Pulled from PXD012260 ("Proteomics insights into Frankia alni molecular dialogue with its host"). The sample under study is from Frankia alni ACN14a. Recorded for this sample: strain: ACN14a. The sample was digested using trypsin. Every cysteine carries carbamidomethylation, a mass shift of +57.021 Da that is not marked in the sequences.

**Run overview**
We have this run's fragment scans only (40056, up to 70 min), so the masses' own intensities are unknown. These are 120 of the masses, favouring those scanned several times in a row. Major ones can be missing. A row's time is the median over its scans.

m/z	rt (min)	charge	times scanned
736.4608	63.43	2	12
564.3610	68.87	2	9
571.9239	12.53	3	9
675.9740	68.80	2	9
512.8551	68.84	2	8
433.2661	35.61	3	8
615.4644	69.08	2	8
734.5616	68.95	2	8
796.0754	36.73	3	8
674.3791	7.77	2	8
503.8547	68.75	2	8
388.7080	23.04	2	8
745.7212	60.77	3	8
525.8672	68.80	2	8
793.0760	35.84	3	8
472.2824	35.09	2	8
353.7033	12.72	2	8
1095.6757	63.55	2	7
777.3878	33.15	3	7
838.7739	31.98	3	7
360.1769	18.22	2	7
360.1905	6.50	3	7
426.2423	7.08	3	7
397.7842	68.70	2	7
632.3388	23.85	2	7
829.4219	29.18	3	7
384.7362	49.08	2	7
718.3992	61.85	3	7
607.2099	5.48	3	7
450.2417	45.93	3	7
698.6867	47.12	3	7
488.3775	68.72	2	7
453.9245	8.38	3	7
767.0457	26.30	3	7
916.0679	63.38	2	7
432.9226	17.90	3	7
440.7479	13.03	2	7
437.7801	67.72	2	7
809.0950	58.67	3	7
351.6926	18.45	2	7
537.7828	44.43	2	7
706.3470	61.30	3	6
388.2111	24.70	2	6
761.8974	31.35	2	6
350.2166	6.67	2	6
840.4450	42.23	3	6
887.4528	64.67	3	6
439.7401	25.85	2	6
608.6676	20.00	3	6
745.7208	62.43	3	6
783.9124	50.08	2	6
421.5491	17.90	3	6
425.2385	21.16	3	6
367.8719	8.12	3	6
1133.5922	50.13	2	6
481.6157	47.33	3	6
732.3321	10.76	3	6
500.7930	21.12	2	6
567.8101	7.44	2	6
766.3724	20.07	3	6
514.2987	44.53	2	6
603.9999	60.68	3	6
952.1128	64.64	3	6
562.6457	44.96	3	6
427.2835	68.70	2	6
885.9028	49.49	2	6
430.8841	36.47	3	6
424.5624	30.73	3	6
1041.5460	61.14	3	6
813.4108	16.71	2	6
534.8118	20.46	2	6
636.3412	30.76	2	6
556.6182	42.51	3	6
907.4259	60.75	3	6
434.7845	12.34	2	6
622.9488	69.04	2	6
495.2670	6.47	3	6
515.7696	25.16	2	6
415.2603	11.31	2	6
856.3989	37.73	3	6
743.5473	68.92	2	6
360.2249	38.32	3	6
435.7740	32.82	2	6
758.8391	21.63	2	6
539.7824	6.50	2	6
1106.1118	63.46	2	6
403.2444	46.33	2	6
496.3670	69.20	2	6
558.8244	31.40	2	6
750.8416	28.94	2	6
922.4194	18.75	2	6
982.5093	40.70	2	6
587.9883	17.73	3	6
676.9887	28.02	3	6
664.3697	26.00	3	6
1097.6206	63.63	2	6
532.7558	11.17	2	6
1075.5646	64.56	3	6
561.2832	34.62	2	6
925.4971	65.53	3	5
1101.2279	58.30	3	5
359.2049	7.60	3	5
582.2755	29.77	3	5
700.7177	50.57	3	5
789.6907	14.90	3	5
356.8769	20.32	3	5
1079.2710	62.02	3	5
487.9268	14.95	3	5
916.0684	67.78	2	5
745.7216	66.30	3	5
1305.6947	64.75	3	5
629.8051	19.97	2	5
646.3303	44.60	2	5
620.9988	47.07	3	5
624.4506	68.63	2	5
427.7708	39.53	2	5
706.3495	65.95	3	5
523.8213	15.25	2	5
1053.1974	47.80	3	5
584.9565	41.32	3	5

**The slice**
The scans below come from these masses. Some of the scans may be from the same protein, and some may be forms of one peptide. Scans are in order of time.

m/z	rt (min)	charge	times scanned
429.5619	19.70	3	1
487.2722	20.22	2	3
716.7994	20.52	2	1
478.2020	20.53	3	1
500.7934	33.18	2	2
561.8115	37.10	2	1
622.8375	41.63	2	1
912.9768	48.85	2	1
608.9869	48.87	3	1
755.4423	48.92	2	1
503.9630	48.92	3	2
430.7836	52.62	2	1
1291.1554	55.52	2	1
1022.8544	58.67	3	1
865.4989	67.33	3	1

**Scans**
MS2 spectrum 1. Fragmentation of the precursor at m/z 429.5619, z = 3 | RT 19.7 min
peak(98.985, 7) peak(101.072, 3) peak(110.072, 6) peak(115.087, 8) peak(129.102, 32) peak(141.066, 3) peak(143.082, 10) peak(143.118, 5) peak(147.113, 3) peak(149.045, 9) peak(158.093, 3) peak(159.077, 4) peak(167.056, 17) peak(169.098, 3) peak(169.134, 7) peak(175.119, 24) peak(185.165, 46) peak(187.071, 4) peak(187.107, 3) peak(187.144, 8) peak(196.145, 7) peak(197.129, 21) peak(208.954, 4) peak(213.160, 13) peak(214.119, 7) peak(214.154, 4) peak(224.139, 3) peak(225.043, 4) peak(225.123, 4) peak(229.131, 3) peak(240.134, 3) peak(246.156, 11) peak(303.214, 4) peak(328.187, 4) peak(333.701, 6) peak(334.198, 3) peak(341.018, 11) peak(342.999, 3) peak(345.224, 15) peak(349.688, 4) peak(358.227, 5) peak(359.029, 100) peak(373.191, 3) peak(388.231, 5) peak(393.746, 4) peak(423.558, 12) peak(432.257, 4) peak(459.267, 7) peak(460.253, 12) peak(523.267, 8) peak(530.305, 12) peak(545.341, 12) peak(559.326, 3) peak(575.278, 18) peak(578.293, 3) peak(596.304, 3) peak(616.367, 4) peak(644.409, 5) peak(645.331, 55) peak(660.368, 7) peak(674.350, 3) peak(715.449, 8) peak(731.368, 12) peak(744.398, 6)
Peak identities: 175.119 y1 +R; 246.156 y2 +A; 345.224 y3 +V; 460.253 y4 +D; 575.278 y5 +D; 674.350 y6 +V; 731.368 y7 +G; 523.267 y10 2+ +GEK; 158.093 y1-NH3; 229.131 y2-NH3; 224.139 b2-H2O; 225.123 b2-NH3; 596.304 b6-NH3; 101.072 a1; 214.154 a2; 423.558 precursor-H2O 3+
Top candidate: QLGEKGVDDVAR (prob. 99%)
Another precursor seems to contribute: LVDAAAAAR, charge 2, m/z 429.25; its peaks: 213.160 b2; 328.187 b3; 388.231 y4; 459.267 y5; 530.305 y6; 645.331 y7; 744.398 y8

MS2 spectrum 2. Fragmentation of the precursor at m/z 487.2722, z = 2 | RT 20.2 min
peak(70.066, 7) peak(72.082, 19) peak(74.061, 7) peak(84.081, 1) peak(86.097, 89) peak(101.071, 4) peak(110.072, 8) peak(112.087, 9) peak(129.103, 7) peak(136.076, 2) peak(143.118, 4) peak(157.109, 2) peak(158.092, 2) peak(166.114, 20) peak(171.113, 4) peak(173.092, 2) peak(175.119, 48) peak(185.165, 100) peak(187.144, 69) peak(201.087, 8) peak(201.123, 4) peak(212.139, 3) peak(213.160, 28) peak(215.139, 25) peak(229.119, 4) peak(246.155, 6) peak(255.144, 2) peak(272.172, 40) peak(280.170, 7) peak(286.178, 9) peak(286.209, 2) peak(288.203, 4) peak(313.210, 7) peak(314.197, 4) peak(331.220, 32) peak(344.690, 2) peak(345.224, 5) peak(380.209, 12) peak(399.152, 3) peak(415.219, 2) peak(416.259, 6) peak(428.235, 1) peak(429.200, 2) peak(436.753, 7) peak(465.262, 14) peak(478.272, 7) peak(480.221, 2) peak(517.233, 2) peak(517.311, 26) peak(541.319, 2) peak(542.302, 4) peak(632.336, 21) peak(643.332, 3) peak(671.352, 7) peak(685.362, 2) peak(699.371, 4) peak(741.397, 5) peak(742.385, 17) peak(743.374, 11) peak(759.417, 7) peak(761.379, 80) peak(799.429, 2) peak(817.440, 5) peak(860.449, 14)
Peak identities: 175.119 y1 +R; 331.220 y2 +R; 280.170 y4 2+ +LD; 344.690 y5 2+ +E; 759.417 y6 +A; 380.209 y6 2+; 436.753 y7 2+ +L; 215.139 b2 +TL; 286.178 b3 +A; 415.219 b4 +E; 643.332 b6 +LD; 799.429 b7 +R; 157.109 y1-H2O; 158.092 y1-NH3; 313.210 y2-H2O; 314.197 y2-NH3; 428.235 y3-H2O; 541.319 y4-H2O; 542.302 y4-NH3; 671.352 y5-NH3; 741.397 y6-H2O; 742.385 y6-NH3; 74.061 a1; 187.144 a2; 478.272 precursor-H2O 2+; 173.092 int(AE-CO); 201.087 int(AE); 201.123 int(LD-CO); 229.119 int(LD); 429.200 int(AELD); 86.097 immonium L/I; 112.087 immonium R-NH3
Top candidate: TLAELDRR (prob. 90%)
Another precursor seems to contribute: IVEDTAVAR, charge 2, m/z 487.27; its peaks: 213.160 b2; 246.155 y2; 345.224 y3; 416.259 y4; 517.311 y5; 632.336 y6; 761.379 y7; 860.449 y8

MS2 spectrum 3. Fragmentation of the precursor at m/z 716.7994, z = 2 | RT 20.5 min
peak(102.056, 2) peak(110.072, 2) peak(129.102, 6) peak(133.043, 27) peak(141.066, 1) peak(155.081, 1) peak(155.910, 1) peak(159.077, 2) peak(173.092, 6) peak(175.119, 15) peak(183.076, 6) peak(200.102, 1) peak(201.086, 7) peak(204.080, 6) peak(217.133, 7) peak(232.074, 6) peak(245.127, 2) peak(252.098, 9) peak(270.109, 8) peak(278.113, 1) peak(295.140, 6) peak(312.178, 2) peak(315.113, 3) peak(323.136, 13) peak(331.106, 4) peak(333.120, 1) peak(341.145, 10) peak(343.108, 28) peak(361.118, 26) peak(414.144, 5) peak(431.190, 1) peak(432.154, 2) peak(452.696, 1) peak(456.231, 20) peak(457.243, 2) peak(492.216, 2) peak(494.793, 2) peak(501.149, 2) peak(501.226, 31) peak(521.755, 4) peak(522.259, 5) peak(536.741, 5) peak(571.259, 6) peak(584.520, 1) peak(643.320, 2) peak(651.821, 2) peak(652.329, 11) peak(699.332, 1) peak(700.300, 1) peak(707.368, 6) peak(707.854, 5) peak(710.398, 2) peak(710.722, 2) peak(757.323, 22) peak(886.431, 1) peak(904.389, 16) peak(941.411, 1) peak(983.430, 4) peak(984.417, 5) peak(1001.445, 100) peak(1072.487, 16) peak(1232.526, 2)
Peak identities: 175.119 y1 +R; 312.178 y2 +H; 456.231 y4 +GS; 571.259 y5 +D; 700.300 y6 +E; 757.323 y7 +G; 904.389 y8 +F; 452.696 y8 2+; 1001.445 y9 +P; 501.226 y9 2+; 1072.487 y10 +A; 536.741 y10 2+; 201.086 b2 +EA; 361.118 b3 +C; 432.154 b4 +A; 983.430 y9-H2O; 984.417 y9-NH3; 492.216 y9-H2O 2+; 183.076 b2-H2O; 343.108 b3-H2O; 414.144 b4-H2O; 102.056 a1; 173.092 a2; 333.120 a3; 204.080 int(AC-CO); 217.133 int(PF-CO); 232.074 int(AC); 245.127 int(PF); 431.190 int(PFGE); 110.072 immonium H; 133.043 immonium C(cam)
Top candidate: EACAPFGEDGSHR (prob. 99%)

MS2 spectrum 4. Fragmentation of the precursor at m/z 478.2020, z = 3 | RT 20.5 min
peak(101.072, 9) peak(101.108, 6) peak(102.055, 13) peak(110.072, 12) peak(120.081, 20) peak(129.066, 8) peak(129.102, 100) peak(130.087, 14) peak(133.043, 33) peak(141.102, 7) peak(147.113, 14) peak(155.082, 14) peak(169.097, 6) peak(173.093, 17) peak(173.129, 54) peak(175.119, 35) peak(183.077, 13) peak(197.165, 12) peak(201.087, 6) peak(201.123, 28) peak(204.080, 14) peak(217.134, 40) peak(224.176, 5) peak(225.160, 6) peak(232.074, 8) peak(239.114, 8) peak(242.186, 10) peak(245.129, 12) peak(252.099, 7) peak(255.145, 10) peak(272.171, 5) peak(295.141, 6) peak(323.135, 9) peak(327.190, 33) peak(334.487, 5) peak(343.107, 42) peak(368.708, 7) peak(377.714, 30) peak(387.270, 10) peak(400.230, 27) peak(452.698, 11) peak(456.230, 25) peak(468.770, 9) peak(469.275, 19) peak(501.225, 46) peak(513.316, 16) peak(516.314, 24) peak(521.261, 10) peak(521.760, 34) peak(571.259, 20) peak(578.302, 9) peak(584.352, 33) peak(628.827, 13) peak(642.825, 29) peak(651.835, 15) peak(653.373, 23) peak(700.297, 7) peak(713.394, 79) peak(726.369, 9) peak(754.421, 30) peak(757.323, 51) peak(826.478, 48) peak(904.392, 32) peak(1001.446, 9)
The same neutral mass as scan 3, at another charge and at about the same time. The peaks in common include that scan's y4, y5, y6, y7, y8, y8 2+, y9 and y9 2+.
Peak identities: 175.119 y1 +R; 456.230 y4 +GSH; 571.259 y5 +D; 700.297 y6 +E; 757.323 y7 +G; 904.392 y8 +F; 452.698 y8 2+; 1001.446 y9 +P; 501.225 y9 2+; 201.087 b2 +EA; 183.077 b2-H2O; 343.107 b3-H2O; 102.055 a1; 173.093 a2; 110.072 immonium H; 120.081 immonium F; 133.043 immonium C(cam)
Top candidate: EACAPFGEDGSHR (prob. 99%)
Another precursor seems to contribute: SLTHELVR, charge 2, m/z 477.77; its peaks: 201.123 b2; 387.270 y3; 516.314 y4; 653.373 y5; 754.421 y6

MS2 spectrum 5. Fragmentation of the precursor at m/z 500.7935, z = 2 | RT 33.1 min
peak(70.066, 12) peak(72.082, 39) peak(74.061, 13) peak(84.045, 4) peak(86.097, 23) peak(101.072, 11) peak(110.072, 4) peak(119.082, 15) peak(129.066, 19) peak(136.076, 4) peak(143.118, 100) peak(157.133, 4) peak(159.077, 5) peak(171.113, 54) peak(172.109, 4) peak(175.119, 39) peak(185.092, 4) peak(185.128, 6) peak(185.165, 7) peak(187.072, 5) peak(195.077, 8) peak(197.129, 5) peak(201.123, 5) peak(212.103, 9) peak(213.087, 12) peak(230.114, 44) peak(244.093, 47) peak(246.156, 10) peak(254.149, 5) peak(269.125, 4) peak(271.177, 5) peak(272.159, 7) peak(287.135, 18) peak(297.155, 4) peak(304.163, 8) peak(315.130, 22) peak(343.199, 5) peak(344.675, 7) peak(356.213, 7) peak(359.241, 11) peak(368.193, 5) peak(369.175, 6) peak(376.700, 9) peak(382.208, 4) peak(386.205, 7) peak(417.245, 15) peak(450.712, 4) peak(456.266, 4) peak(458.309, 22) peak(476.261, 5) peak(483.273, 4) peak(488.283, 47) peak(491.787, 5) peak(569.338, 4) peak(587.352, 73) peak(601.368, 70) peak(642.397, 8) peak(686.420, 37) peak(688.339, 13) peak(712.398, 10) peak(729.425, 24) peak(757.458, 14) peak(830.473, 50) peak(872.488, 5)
Peak identities: 175.119 y1 +R; 304.163 y2 +E; 417.245 y3 +L; 488.283 y4 +A; 601.368 y5 +L; 729.425 y6 +Q; 830.473 y7 +T; 171.113 b2 +AV; 272.159 b3 +T; 287.135 y2-NH3; 712.398 y6-NH3; 356.213 y6-H2O 2+; 456.266 y8-H2O 2+; 254.149 b3-H2O; 382.208 b4-H2O; 143.118 a2; 491.787 precursor-H2O 2+; 157.133 int(LA-CO); 185.128 int(LA); 201.123 int(VT); 212.103 int(TQ-H2O); 230.114 int(TQ); 343.199 int(TQL); 72.082 immonium V; 74.061 immonium T; 84.045 immonium E-H2O; 86.097 immonium L/I; 101.072 immonium Q
Top candidate: AVTQLALER (prob. 99%)
Another precursor seems to contribute: AGDAVEVLAR, charge 2, m/z 500.77; its peaks: 129.066 b2; 244.093 b3; 246.156 y2; 315.130 b4; 359.241 y3; 458.309 y4; 587.352 y5; 686.420 y6; 757.458 y7; 872.488 y8

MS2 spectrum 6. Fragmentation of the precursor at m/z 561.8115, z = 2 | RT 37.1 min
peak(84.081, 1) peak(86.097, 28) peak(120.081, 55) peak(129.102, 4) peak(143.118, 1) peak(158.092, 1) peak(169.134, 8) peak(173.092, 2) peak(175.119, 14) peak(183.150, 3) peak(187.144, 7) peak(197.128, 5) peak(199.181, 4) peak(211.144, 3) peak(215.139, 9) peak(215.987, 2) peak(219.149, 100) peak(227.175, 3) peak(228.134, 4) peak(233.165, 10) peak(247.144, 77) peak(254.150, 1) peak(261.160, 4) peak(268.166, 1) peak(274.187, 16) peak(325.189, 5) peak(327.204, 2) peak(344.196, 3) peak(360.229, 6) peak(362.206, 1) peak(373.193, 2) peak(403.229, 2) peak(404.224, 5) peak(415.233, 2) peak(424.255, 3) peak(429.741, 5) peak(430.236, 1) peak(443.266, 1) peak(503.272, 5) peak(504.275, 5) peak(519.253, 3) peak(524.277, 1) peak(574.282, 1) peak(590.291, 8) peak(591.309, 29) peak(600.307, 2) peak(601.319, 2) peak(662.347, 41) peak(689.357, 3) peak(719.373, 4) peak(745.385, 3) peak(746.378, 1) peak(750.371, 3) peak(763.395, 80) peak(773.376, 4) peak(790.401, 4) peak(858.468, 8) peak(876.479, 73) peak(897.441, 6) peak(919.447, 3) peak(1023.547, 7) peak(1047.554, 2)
Peak identities: 175.119 y1 +R; 274.187 y2 +V; 403.229 y3 +E; 504.275 y4 +T; 591.309 y5 +S; 662.347 y6 +A; 763.395 y7 +T; 876.479 y8 +L; 1023.547 y9 +F; 247.144 b2 +VF; 360.229 b3 +L; 158.092 y1-NH3; 574.282 y5-NH3; 745.385 y7-H2O; 373.193 y7-H2O 2+; 858.468 y8-H2O; 429.741 y8-H2O 2+; 503.272 y9-H2O 2+; 443.266 b4-H2O; 219.149 a2; 173.092 int(TA); 187.144 int(LT-CO); 197.128 int(LT-H2O); 215.139 int(LT); 233.165 int(FL-CO); 261.160 int(FL); 344.196 int(FLT-H2O); 362.206 int(FLT); 86.097 immonium L/I; 120.081 immonium F
Top candidate: VFLTASTEVR (prob. 99%)
Another precursor seems to contribute: LPVQVVKETVADSAAR, charge 3, m/z 561.65; its peaks: 211.144 b2; 404.224 y4; 519.253 y5; 590.291 y6; 689.357 y7; 790.401 y8; 919.447 y9

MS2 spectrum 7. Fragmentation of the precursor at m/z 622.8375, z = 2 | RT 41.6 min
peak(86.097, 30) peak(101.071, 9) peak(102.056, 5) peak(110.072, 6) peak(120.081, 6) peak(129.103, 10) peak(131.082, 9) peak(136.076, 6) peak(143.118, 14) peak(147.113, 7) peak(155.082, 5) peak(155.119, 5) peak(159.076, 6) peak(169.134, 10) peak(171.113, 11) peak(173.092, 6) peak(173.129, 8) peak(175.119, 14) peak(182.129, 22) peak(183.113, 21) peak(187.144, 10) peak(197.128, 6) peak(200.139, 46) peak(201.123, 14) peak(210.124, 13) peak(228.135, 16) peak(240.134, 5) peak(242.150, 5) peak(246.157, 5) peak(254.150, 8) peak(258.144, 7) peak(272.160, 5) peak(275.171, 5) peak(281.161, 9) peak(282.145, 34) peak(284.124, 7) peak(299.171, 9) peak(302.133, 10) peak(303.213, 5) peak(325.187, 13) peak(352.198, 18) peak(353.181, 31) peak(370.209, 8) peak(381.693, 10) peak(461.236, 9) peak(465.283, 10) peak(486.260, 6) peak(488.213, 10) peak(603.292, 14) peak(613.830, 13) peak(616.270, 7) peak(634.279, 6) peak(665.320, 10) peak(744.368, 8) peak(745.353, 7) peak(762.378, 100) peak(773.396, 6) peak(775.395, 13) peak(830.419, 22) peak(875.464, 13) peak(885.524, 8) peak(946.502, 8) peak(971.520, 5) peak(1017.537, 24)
Peak identities: 147.113 y1 +K; 275.171 y2 +Q; 461.236 y4 +GE; 665.320 y6 +GF; 762.378 y7 +P; 381.693 y7 2+; 875.464 y8 +L; 946.502 y9 +A; 1017.537 y10 +A; 228.135 b2 +QV; 299.171 b3 +A; 370.209 b4 +A; 129.103 y1-H2O; 258.144 y2-NH3; 744.368 y7-H2O; 745.353 y7-NH3; 210.124 b2-H2O; 281.161 b3-H2O; 282.145 b3-NH3; 352.198 b4-H2O; 353.181 b4-NH3; 465.283 b5-H2O; 101.071 a1; 200.139 a2; 613.830 precursor-H2O 2+; 143.118 int(VA-CO); 155.082 int(PG); 171.113 int(VA); 242.150 int(VAA); 488.213 int(PGFGE); 616.270 int(PGFGEQ); 86.097 immonium L/I; 102.056 immonium E; 120.081 immonium F
Top candidate: QVAALPGFGEQK (prob. 99%)

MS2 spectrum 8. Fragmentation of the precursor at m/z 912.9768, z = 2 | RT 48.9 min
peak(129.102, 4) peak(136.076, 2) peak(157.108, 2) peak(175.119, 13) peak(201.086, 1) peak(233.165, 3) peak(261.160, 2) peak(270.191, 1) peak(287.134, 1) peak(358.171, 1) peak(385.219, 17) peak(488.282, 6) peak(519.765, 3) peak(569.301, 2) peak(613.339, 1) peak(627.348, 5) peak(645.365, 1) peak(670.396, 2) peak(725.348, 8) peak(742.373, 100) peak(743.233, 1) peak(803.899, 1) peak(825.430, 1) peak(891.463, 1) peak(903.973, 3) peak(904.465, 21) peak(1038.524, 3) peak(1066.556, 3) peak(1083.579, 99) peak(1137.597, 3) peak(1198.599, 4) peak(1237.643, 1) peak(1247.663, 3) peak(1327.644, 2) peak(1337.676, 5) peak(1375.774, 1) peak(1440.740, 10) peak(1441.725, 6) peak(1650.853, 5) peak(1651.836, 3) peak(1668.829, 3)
Peak identities: 175.119 y1 +R; 488.282 y4 +LAE; 1083.579 y10; 1198.599 y11 +D; 1327.644 y12 +E; 1440.740 y13 +I; 1668.829 y15 +ID; 270.191 b2 +RI; 385.219 b3 +D; 627.348 b5 +IE; 742.373 b6 +D; 1038.524 b9 +PQA; 519.765 b9 2+; 1137.597 b10 +V; 569.301 b10 2+; 1337.676 b12 +AE; 1650.853 b15 +LAE; 157.108 y1-H2O; 287.134 y2-NH3; 358.171 y3-NH3; 1066.556 y10-NH3; 1651.836 y15-NH3; 725.348 b6-NH3; 903.973 precursor-H2O 2+; 904.465 precursor-NH3 2+; 201.086 int(AE)
Top candidate: RIDIEDPQAVAELAER (prob. 99%)

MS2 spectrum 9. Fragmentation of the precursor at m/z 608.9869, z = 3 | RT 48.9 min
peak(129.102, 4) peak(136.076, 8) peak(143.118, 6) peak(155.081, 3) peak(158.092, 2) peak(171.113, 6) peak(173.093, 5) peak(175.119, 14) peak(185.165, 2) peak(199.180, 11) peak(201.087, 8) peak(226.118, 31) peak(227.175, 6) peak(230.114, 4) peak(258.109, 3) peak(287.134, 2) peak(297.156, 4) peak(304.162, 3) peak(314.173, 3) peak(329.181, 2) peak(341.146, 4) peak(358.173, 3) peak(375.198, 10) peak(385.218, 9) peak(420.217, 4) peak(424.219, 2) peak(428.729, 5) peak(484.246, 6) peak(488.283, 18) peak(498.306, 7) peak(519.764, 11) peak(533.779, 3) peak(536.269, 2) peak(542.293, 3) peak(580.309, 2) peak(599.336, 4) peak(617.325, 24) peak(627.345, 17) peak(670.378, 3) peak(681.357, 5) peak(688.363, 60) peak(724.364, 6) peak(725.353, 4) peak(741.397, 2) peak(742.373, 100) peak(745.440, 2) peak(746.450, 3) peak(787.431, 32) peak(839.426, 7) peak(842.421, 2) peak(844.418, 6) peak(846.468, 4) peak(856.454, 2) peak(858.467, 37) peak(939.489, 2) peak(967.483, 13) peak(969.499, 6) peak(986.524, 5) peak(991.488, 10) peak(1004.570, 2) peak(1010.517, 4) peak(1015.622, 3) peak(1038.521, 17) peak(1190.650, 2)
Same neutral mass as scan 8, in a different charge state and at about the same time. The peaks in common include that scan's b3, b5, b6, b9, b9 2+, y1 and y4.
Peak identities: 175.119 y1 +R; 304.162 y2 +E; 375.198 y3 +A; 488.283 y4 +L; 617.325 y5 +E; 688.363 y6 +A; 787.431 y7 +V; 858.467 y8 +A; 986.524 y9 +Q; 542.293 y10 2+ +P; 385.218 b3 +RID; 498.306 b4 +I; 627.345 b5 +E; 314.173 b5 2+; 742.373 b6 +D; 839.426 b7 +P; 420.217 b7 2+; 967.483 b8 +Q; 484.246 b8 2+; 1038.521 b9 +A; 519.764 b9 2+; 158.092 y1-NH3; 287.134 y2-NH3; 358.173 y3-NH3; 969.499 y9-NH3; 533.779 y10-NH3 2+; 724.364 b6-H2O; 725.353 b6-NH3; 939.489 a8; 143.118 int(AV-CO); 171.113 int(AV); 173.093 int(AE-CO); 201.087 int(AE); 226.118 int(PQ); 297.156 int(PQA); 341.146 int(DPQ)
Top candidate: RIDIEDPQAVAELAER (prob. 99%)
Another precursor seems to contribute: ILFYTGVNYK, charge 2, m/z 609.33; its peaks: 227.175 b2; 424.219 y3; 580.309 y5; 681.357 y6; 844.418 y7; 991.488 y8

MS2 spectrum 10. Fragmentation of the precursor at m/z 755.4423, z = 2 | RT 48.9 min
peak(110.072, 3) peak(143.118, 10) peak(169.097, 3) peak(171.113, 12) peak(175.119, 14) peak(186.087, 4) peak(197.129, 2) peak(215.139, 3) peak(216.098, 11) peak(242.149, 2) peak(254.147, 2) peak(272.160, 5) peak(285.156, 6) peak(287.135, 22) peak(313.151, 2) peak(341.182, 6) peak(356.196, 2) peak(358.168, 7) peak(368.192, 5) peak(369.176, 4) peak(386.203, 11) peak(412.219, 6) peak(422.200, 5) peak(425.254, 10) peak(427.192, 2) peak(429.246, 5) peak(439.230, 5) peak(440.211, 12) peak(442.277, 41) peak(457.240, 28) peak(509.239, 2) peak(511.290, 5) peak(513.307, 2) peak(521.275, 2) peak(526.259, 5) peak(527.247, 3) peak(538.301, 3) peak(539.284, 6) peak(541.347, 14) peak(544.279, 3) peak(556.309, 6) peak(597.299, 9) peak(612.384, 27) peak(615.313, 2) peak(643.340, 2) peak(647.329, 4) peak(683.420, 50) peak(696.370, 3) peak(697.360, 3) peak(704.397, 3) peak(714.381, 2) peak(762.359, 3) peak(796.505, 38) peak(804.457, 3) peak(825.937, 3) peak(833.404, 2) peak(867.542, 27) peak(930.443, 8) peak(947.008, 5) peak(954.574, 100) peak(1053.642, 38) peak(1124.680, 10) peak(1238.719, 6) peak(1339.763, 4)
Peak identities: 175.119 y1 +R; 442.277 y4 +PAV; 541.347 y5 +V; 612.384 y6 +A; 683.420 y7 +A; 796.505 y8 +I; 867.542 y9 +A; 954.574 y10 +S; 1053.642 y11 +V; 1124.680 y12 +A; 1238.719 y13 +N; 1339.763 y14 +T; 171.113 b2 +AV; 272.160 b3 +T; 386.203 b4 +N; 457.240 b5 +A; 556.309 b6 +V; 643.340 b7 +S; 714.381 b8 +A; 425.254 y4-NH3; 254.147 b3-H2O; 368.192 b4-H2O; 369.176 b4-NH3; 439.230 b5-H2O; 440.211 b5-NH3; 538.301 b6-H2O; 539.284 b6-NH3; 696.370 b8-H2O; 143.118 a2; 429.246 a5; 169.097 int(PA); 186.087 int(NA); 197.129 int(VP); 216.098 int(TN); 242.149 int(AAV); 285.156 int(NAV); 287.135 int(TNA)
Top candidate: AVTNAVSAIAAVPAVR (prob. 99%)

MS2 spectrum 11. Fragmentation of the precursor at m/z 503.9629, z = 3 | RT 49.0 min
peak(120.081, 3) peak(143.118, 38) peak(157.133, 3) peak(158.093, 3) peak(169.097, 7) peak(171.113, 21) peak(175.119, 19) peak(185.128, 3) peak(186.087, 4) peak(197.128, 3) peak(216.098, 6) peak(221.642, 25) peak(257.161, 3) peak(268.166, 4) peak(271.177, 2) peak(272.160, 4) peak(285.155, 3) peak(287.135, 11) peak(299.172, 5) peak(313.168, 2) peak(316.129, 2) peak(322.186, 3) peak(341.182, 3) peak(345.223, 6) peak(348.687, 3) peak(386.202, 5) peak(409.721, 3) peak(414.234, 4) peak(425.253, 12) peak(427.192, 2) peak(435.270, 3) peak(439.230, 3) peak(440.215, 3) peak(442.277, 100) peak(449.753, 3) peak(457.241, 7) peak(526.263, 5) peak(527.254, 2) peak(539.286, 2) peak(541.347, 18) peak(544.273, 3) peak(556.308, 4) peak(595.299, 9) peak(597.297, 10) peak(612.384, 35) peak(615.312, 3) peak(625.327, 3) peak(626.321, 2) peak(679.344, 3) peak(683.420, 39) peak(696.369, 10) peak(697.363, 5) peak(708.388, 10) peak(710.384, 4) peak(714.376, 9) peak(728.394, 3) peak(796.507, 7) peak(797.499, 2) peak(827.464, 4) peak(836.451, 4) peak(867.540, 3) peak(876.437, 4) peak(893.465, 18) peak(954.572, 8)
Same neutral mass as scan 10, at another charge and at about the same time. The peaks in common include scan 10's y1, y4, y5, y6, y7, y8, y9 and y10.
Peak identities: 175.119 y1 +R; 345.223 y3 +AV; 442.277 y4 +P; 221.642 y4 2+; 541.347 y5 +V; 271.177 y5 2+; 612.384 y6 +A; 683.420 y7 +A; 796.507 y8 +I; 867.540 y9 +A; 954.572 y10 +S; 171.113 b2 +AV; 272.160 b3 +T; 386.202 b4 +N; 457.241 b5 +A; 556.308 b6 +V; 714.376 b8 +SA; 827.464 b9 +I; 158.093 y1-NH3; 257.161 y2-NH3; 425.253 y4-NH3; 439.230 b5-H2O; 440.215 b5-NH3; 539.286 b6-NH3; 625.327 b7-H2O; 696.369 b8-H2O; 143.118 a2; 157.133 int(AI-CO); 169.097 int(PA); 185.128 int(AI); 186.087 int(NA); 197.128 int(VP); 216.098 int(TN); 268.166 int(AVP); 285.155 int(NAV); 287.135 int(TNA)
Top candidate: AVTNAVSAIAAVPAVR (prob. 99%)

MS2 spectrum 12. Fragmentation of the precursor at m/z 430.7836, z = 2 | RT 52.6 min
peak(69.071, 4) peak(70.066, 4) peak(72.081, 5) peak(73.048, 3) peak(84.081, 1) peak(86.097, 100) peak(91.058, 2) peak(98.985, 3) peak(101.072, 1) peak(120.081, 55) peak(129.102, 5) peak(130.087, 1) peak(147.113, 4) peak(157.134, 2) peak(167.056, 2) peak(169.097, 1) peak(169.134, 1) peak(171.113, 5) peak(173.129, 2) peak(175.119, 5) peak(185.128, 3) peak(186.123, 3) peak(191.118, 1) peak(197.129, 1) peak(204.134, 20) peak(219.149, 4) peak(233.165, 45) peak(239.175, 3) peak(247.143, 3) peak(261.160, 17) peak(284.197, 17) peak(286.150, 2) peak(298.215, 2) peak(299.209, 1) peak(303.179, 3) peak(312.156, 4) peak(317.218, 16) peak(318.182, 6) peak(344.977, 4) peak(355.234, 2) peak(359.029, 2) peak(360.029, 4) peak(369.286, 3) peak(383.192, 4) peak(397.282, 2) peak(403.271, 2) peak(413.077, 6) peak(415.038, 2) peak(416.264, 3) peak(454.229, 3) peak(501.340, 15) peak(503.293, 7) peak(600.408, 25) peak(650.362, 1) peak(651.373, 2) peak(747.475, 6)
Peak identities: 147.113 y1 +K; 204.134 y2 +G; 317.218 y3 +L; 501.340 y5 +AL; 600.408 y6 +V; 747.475 y7 +F; 261.160 b2 +IF; 129.102 y1-H2O; 130.087 y1-NH3; 186.123 y2-H2O; 299.209 y3-H2O; 233.165 a2; 157.134 int(AL-CO); 171.113 int(VA); 185.128 int(AL); 219.149 int(FV-CO); 247.143 int(FV); 284.197 int(VAL); 298.215 int(ALL); 318.182 int(FVA); 355.234 int(ALLG); 397.282 int(VALL); 72.081 immonium V; 84.081 immonium K-NH3; 86.097 immonium L/I; 120.081 immonium F
Top candidate: IFVALLGK (prob. 99%)
Another precursor seems to contribute: APVDAIAFSLQR, charge 3, m/z 429.91; its peaks: 169.097 b2; 175.119 y1; 303.179 y2; 383.192 b4; 416.264 y3; 454.229 b5; 503.293 y4; 650.362 y5

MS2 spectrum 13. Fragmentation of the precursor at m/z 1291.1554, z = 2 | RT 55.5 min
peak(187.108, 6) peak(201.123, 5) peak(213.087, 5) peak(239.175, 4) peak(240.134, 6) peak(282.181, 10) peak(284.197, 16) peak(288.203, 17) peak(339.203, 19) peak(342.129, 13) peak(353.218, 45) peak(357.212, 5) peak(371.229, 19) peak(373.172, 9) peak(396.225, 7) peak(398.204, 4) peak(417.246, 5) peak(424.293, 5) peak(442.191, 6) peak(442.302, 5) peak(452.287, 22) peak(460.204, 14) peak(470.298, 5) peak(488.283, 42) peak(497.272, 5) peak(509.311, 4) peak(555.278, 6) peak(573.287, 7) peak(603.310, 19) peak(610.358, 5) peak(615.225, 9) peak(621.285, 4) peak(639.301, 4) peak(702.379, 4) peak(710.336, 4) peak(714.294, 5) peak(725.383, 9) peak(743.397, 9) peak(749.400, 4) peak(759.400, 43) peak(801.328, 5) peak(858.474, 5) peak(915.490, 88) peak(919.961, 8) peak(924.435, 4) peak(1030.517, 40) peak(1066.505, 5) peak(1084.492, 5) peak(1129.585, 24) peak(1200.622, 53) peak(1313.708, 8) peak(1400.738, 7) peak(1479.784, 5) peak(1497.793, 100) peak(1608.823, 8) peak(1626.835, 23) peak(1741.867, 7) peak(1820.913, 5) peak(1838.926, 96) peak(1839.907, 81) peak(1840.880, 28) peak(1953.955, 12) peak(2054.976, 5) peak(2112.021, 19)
Peak identities: 288.203 y2 +IR; 417.246 y3 +E; 488.283 y4 +A; 603.310 y5 +D; 702.379 y6 +V; 759.400 y7 +G; 858.474 y8 +V; 915.490 y9 +G; 1030.517 y10 +D; 1129.585 y11 +V; 1200.622 y12 +A; 1313.708 y13 +I; 1400.738 y14 +S; 1497.793 y15 +P; 749.400 y15 2+; 1626.835 y16 +E; 1741.867 y17 +D; 1838.926 y18 +P; 919.961 y18 2+; 1953.955 y19 +D; 2054.976 y20 +T; 2112.021 y21 +G; 284.197 b3 +AVL; 371.229 b4 +S; 470.298 b5 +V; 743.397 b8 +GTD; 1479.784 y15-H2O; 1608.823 y16-H2O; 1820.913 y18-H2O; 353.218 b4-H2O; 452.287 b5-H2O; 509.311 b6-H2O; 610.358 b7-H2O; 725.383 b8-H2O; 1066.505 b11-H2O; 442.302 a5; 187.108 int(SV); 201.123 int(LS); 213.087 int(DP); 342.129 int(PDE); 357.212 int(LSVG); 373.172 int(VGTD); 639.301 int(PDEPSI)
Top candidate: AVLSVGTDPDEPSIAVDGVGVDAEIR (prob. 99%)

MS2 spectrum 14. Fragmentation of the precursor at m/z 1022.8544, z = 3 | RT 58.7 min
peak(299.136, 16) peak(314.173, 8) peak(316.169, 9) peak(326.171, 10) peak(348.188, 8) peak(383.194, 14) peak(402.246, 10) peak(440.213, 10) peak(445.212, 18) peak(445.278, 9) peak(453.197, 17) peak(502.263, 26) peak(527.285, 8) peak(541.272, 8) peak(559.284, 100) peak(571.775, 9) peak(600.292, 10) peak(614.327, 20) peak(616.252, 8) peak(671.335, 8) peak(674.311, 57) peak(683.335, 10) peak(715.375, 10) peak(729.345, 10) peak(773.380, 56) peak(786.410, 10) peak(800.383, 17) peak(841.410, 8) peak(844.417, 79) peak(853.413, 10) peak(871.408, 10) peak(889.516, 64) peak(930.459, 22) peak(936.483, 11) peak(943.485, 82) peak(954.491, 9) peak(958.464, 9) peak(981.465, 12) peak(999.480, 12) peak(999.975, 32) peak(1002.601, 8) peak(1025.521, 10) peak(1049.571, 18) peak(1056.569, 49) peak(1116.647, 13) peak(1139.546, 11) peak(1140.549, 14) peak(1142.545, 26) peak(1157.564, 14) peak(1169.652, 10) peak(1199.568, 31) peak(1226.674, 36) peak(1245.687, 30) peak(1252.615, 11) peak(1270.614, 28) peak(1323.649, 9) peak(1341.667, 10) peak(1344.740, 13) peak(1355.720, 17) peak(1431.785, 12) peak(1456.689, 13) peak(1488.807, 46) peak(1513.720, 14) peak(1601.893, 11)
Peak identities: 348.188 y4; 502.263 y6 +PG; 559.284 y7 +G; 674.311 y8 +D; 773.380 y9 +V; 844.417 y10 +A; 943.485 y11 +V; 1056.569 y12 +I; 1169.652 y13 +L; 1226.674 y14 +G; 1355.720 y15 +E; 527.285 b6; 671.335 b8 +GS; 800.383 b9 +E; 871.408 b10 +A; 999.480 b12 +GA; 1341.667 b16; 1456.689 b17 +D; 1513.720 b18 +G; 541.272 y7-H2O; 299.136 b4-H2O; 853.413 b10-H2O; 981.465 b12-H2O; 1139.546 b14-H2O; 1252.615 b15-H2O; 1323.649 b16-H2O; 326.171 int(PVE); 383.194 int(GPVE); 1140.549 b14-H2O iso1
Top candidate: GTSAPLGSEAGASALADGPVEGLIVAVDGPGGSGK selected as M+2 (prob. 99%)

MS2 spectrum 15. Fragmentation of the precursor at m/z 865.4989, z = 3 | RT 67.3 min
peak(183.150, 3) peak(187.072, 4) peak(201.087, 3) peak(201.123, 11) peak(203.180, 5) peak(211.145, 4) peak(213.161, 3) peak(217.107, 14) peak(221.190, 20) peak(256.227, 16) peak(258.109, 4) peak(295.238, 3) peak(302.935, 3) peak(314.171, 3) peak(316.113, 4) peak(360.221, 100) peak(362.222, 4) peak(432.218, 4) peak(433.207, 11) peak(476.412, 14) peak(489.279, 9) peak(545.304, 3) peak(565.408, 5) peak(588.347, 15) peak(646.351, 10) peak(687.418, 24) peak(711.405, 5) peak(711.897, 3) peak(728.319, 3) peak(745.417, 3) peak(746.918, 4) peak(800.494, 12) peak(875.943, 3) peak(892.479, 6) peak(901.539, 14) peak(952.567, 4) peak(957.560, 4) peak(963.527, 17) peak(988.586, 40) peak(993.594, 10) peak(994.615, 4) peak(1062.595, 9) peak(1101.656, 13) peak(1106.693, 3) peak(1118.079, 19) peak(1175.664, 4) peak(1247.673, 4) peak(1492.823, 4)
Peak identities: nothing assigned
Top candidate: unidentified

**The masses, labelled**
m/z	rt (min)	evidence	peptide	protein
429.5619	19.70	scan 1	QLGEKGVDDVAR	cmk
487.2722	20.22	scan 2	TLAELDRR	cmk
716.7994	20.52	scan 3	EACAPFGEDGSHR	HhH-GPD domain-containing protein (Q0RT68)
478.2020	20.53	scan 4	EACAPFGEDGSHR	HhH-GPD domain-containing protein (Q0RT68)
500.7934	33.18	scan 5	AVTQLALER	cmk
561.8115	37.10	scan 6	VFLTASTEVR	cmk
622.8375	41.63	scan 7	QVAALPGFGEQK	HhH-GPD domain-containing protein (Q0RT68)
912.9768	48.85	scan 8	RIDIEDPQAVAELAER	cmk
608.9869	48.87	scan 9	RIDIEDPQAVAELAER	cmk
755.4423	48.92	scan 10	AVTNAVSAIAAVPAVR	cmk
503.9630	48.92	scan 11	AVTNAVSAIAAVPAVR	cmk
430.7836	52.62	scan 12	IFVALLGK	HhH-GPD domain-containing protein (Q0RT68)
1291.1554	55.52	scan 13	AVLSVGTDPDEPSIAVDGVGVDAEIR	cmk
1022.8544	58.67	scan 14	GTSAPLGSEAGASALADGPVEGLIVAVDGPGGSGK selected as M+2	cmk
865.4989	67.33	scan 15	unknown	-

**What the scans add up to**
- Scans 1, 2, 5, 6, 8, 9, 10, 11, 13 and 14: 8 peptides of Cytidylate kinase (cmk, Q0RNI6). These scans cover residues 3-37, 61-111, 114-129, 167-176 and 183-202 of its 249 residues.
- Scans 3, 4, 7 and 12: 3 peptides of HhH-GPD domain-containing protein (FRAAL0558, Q0RT68). These scans cover residues 124-135, 138-145 and 156-168 of its 195 residues.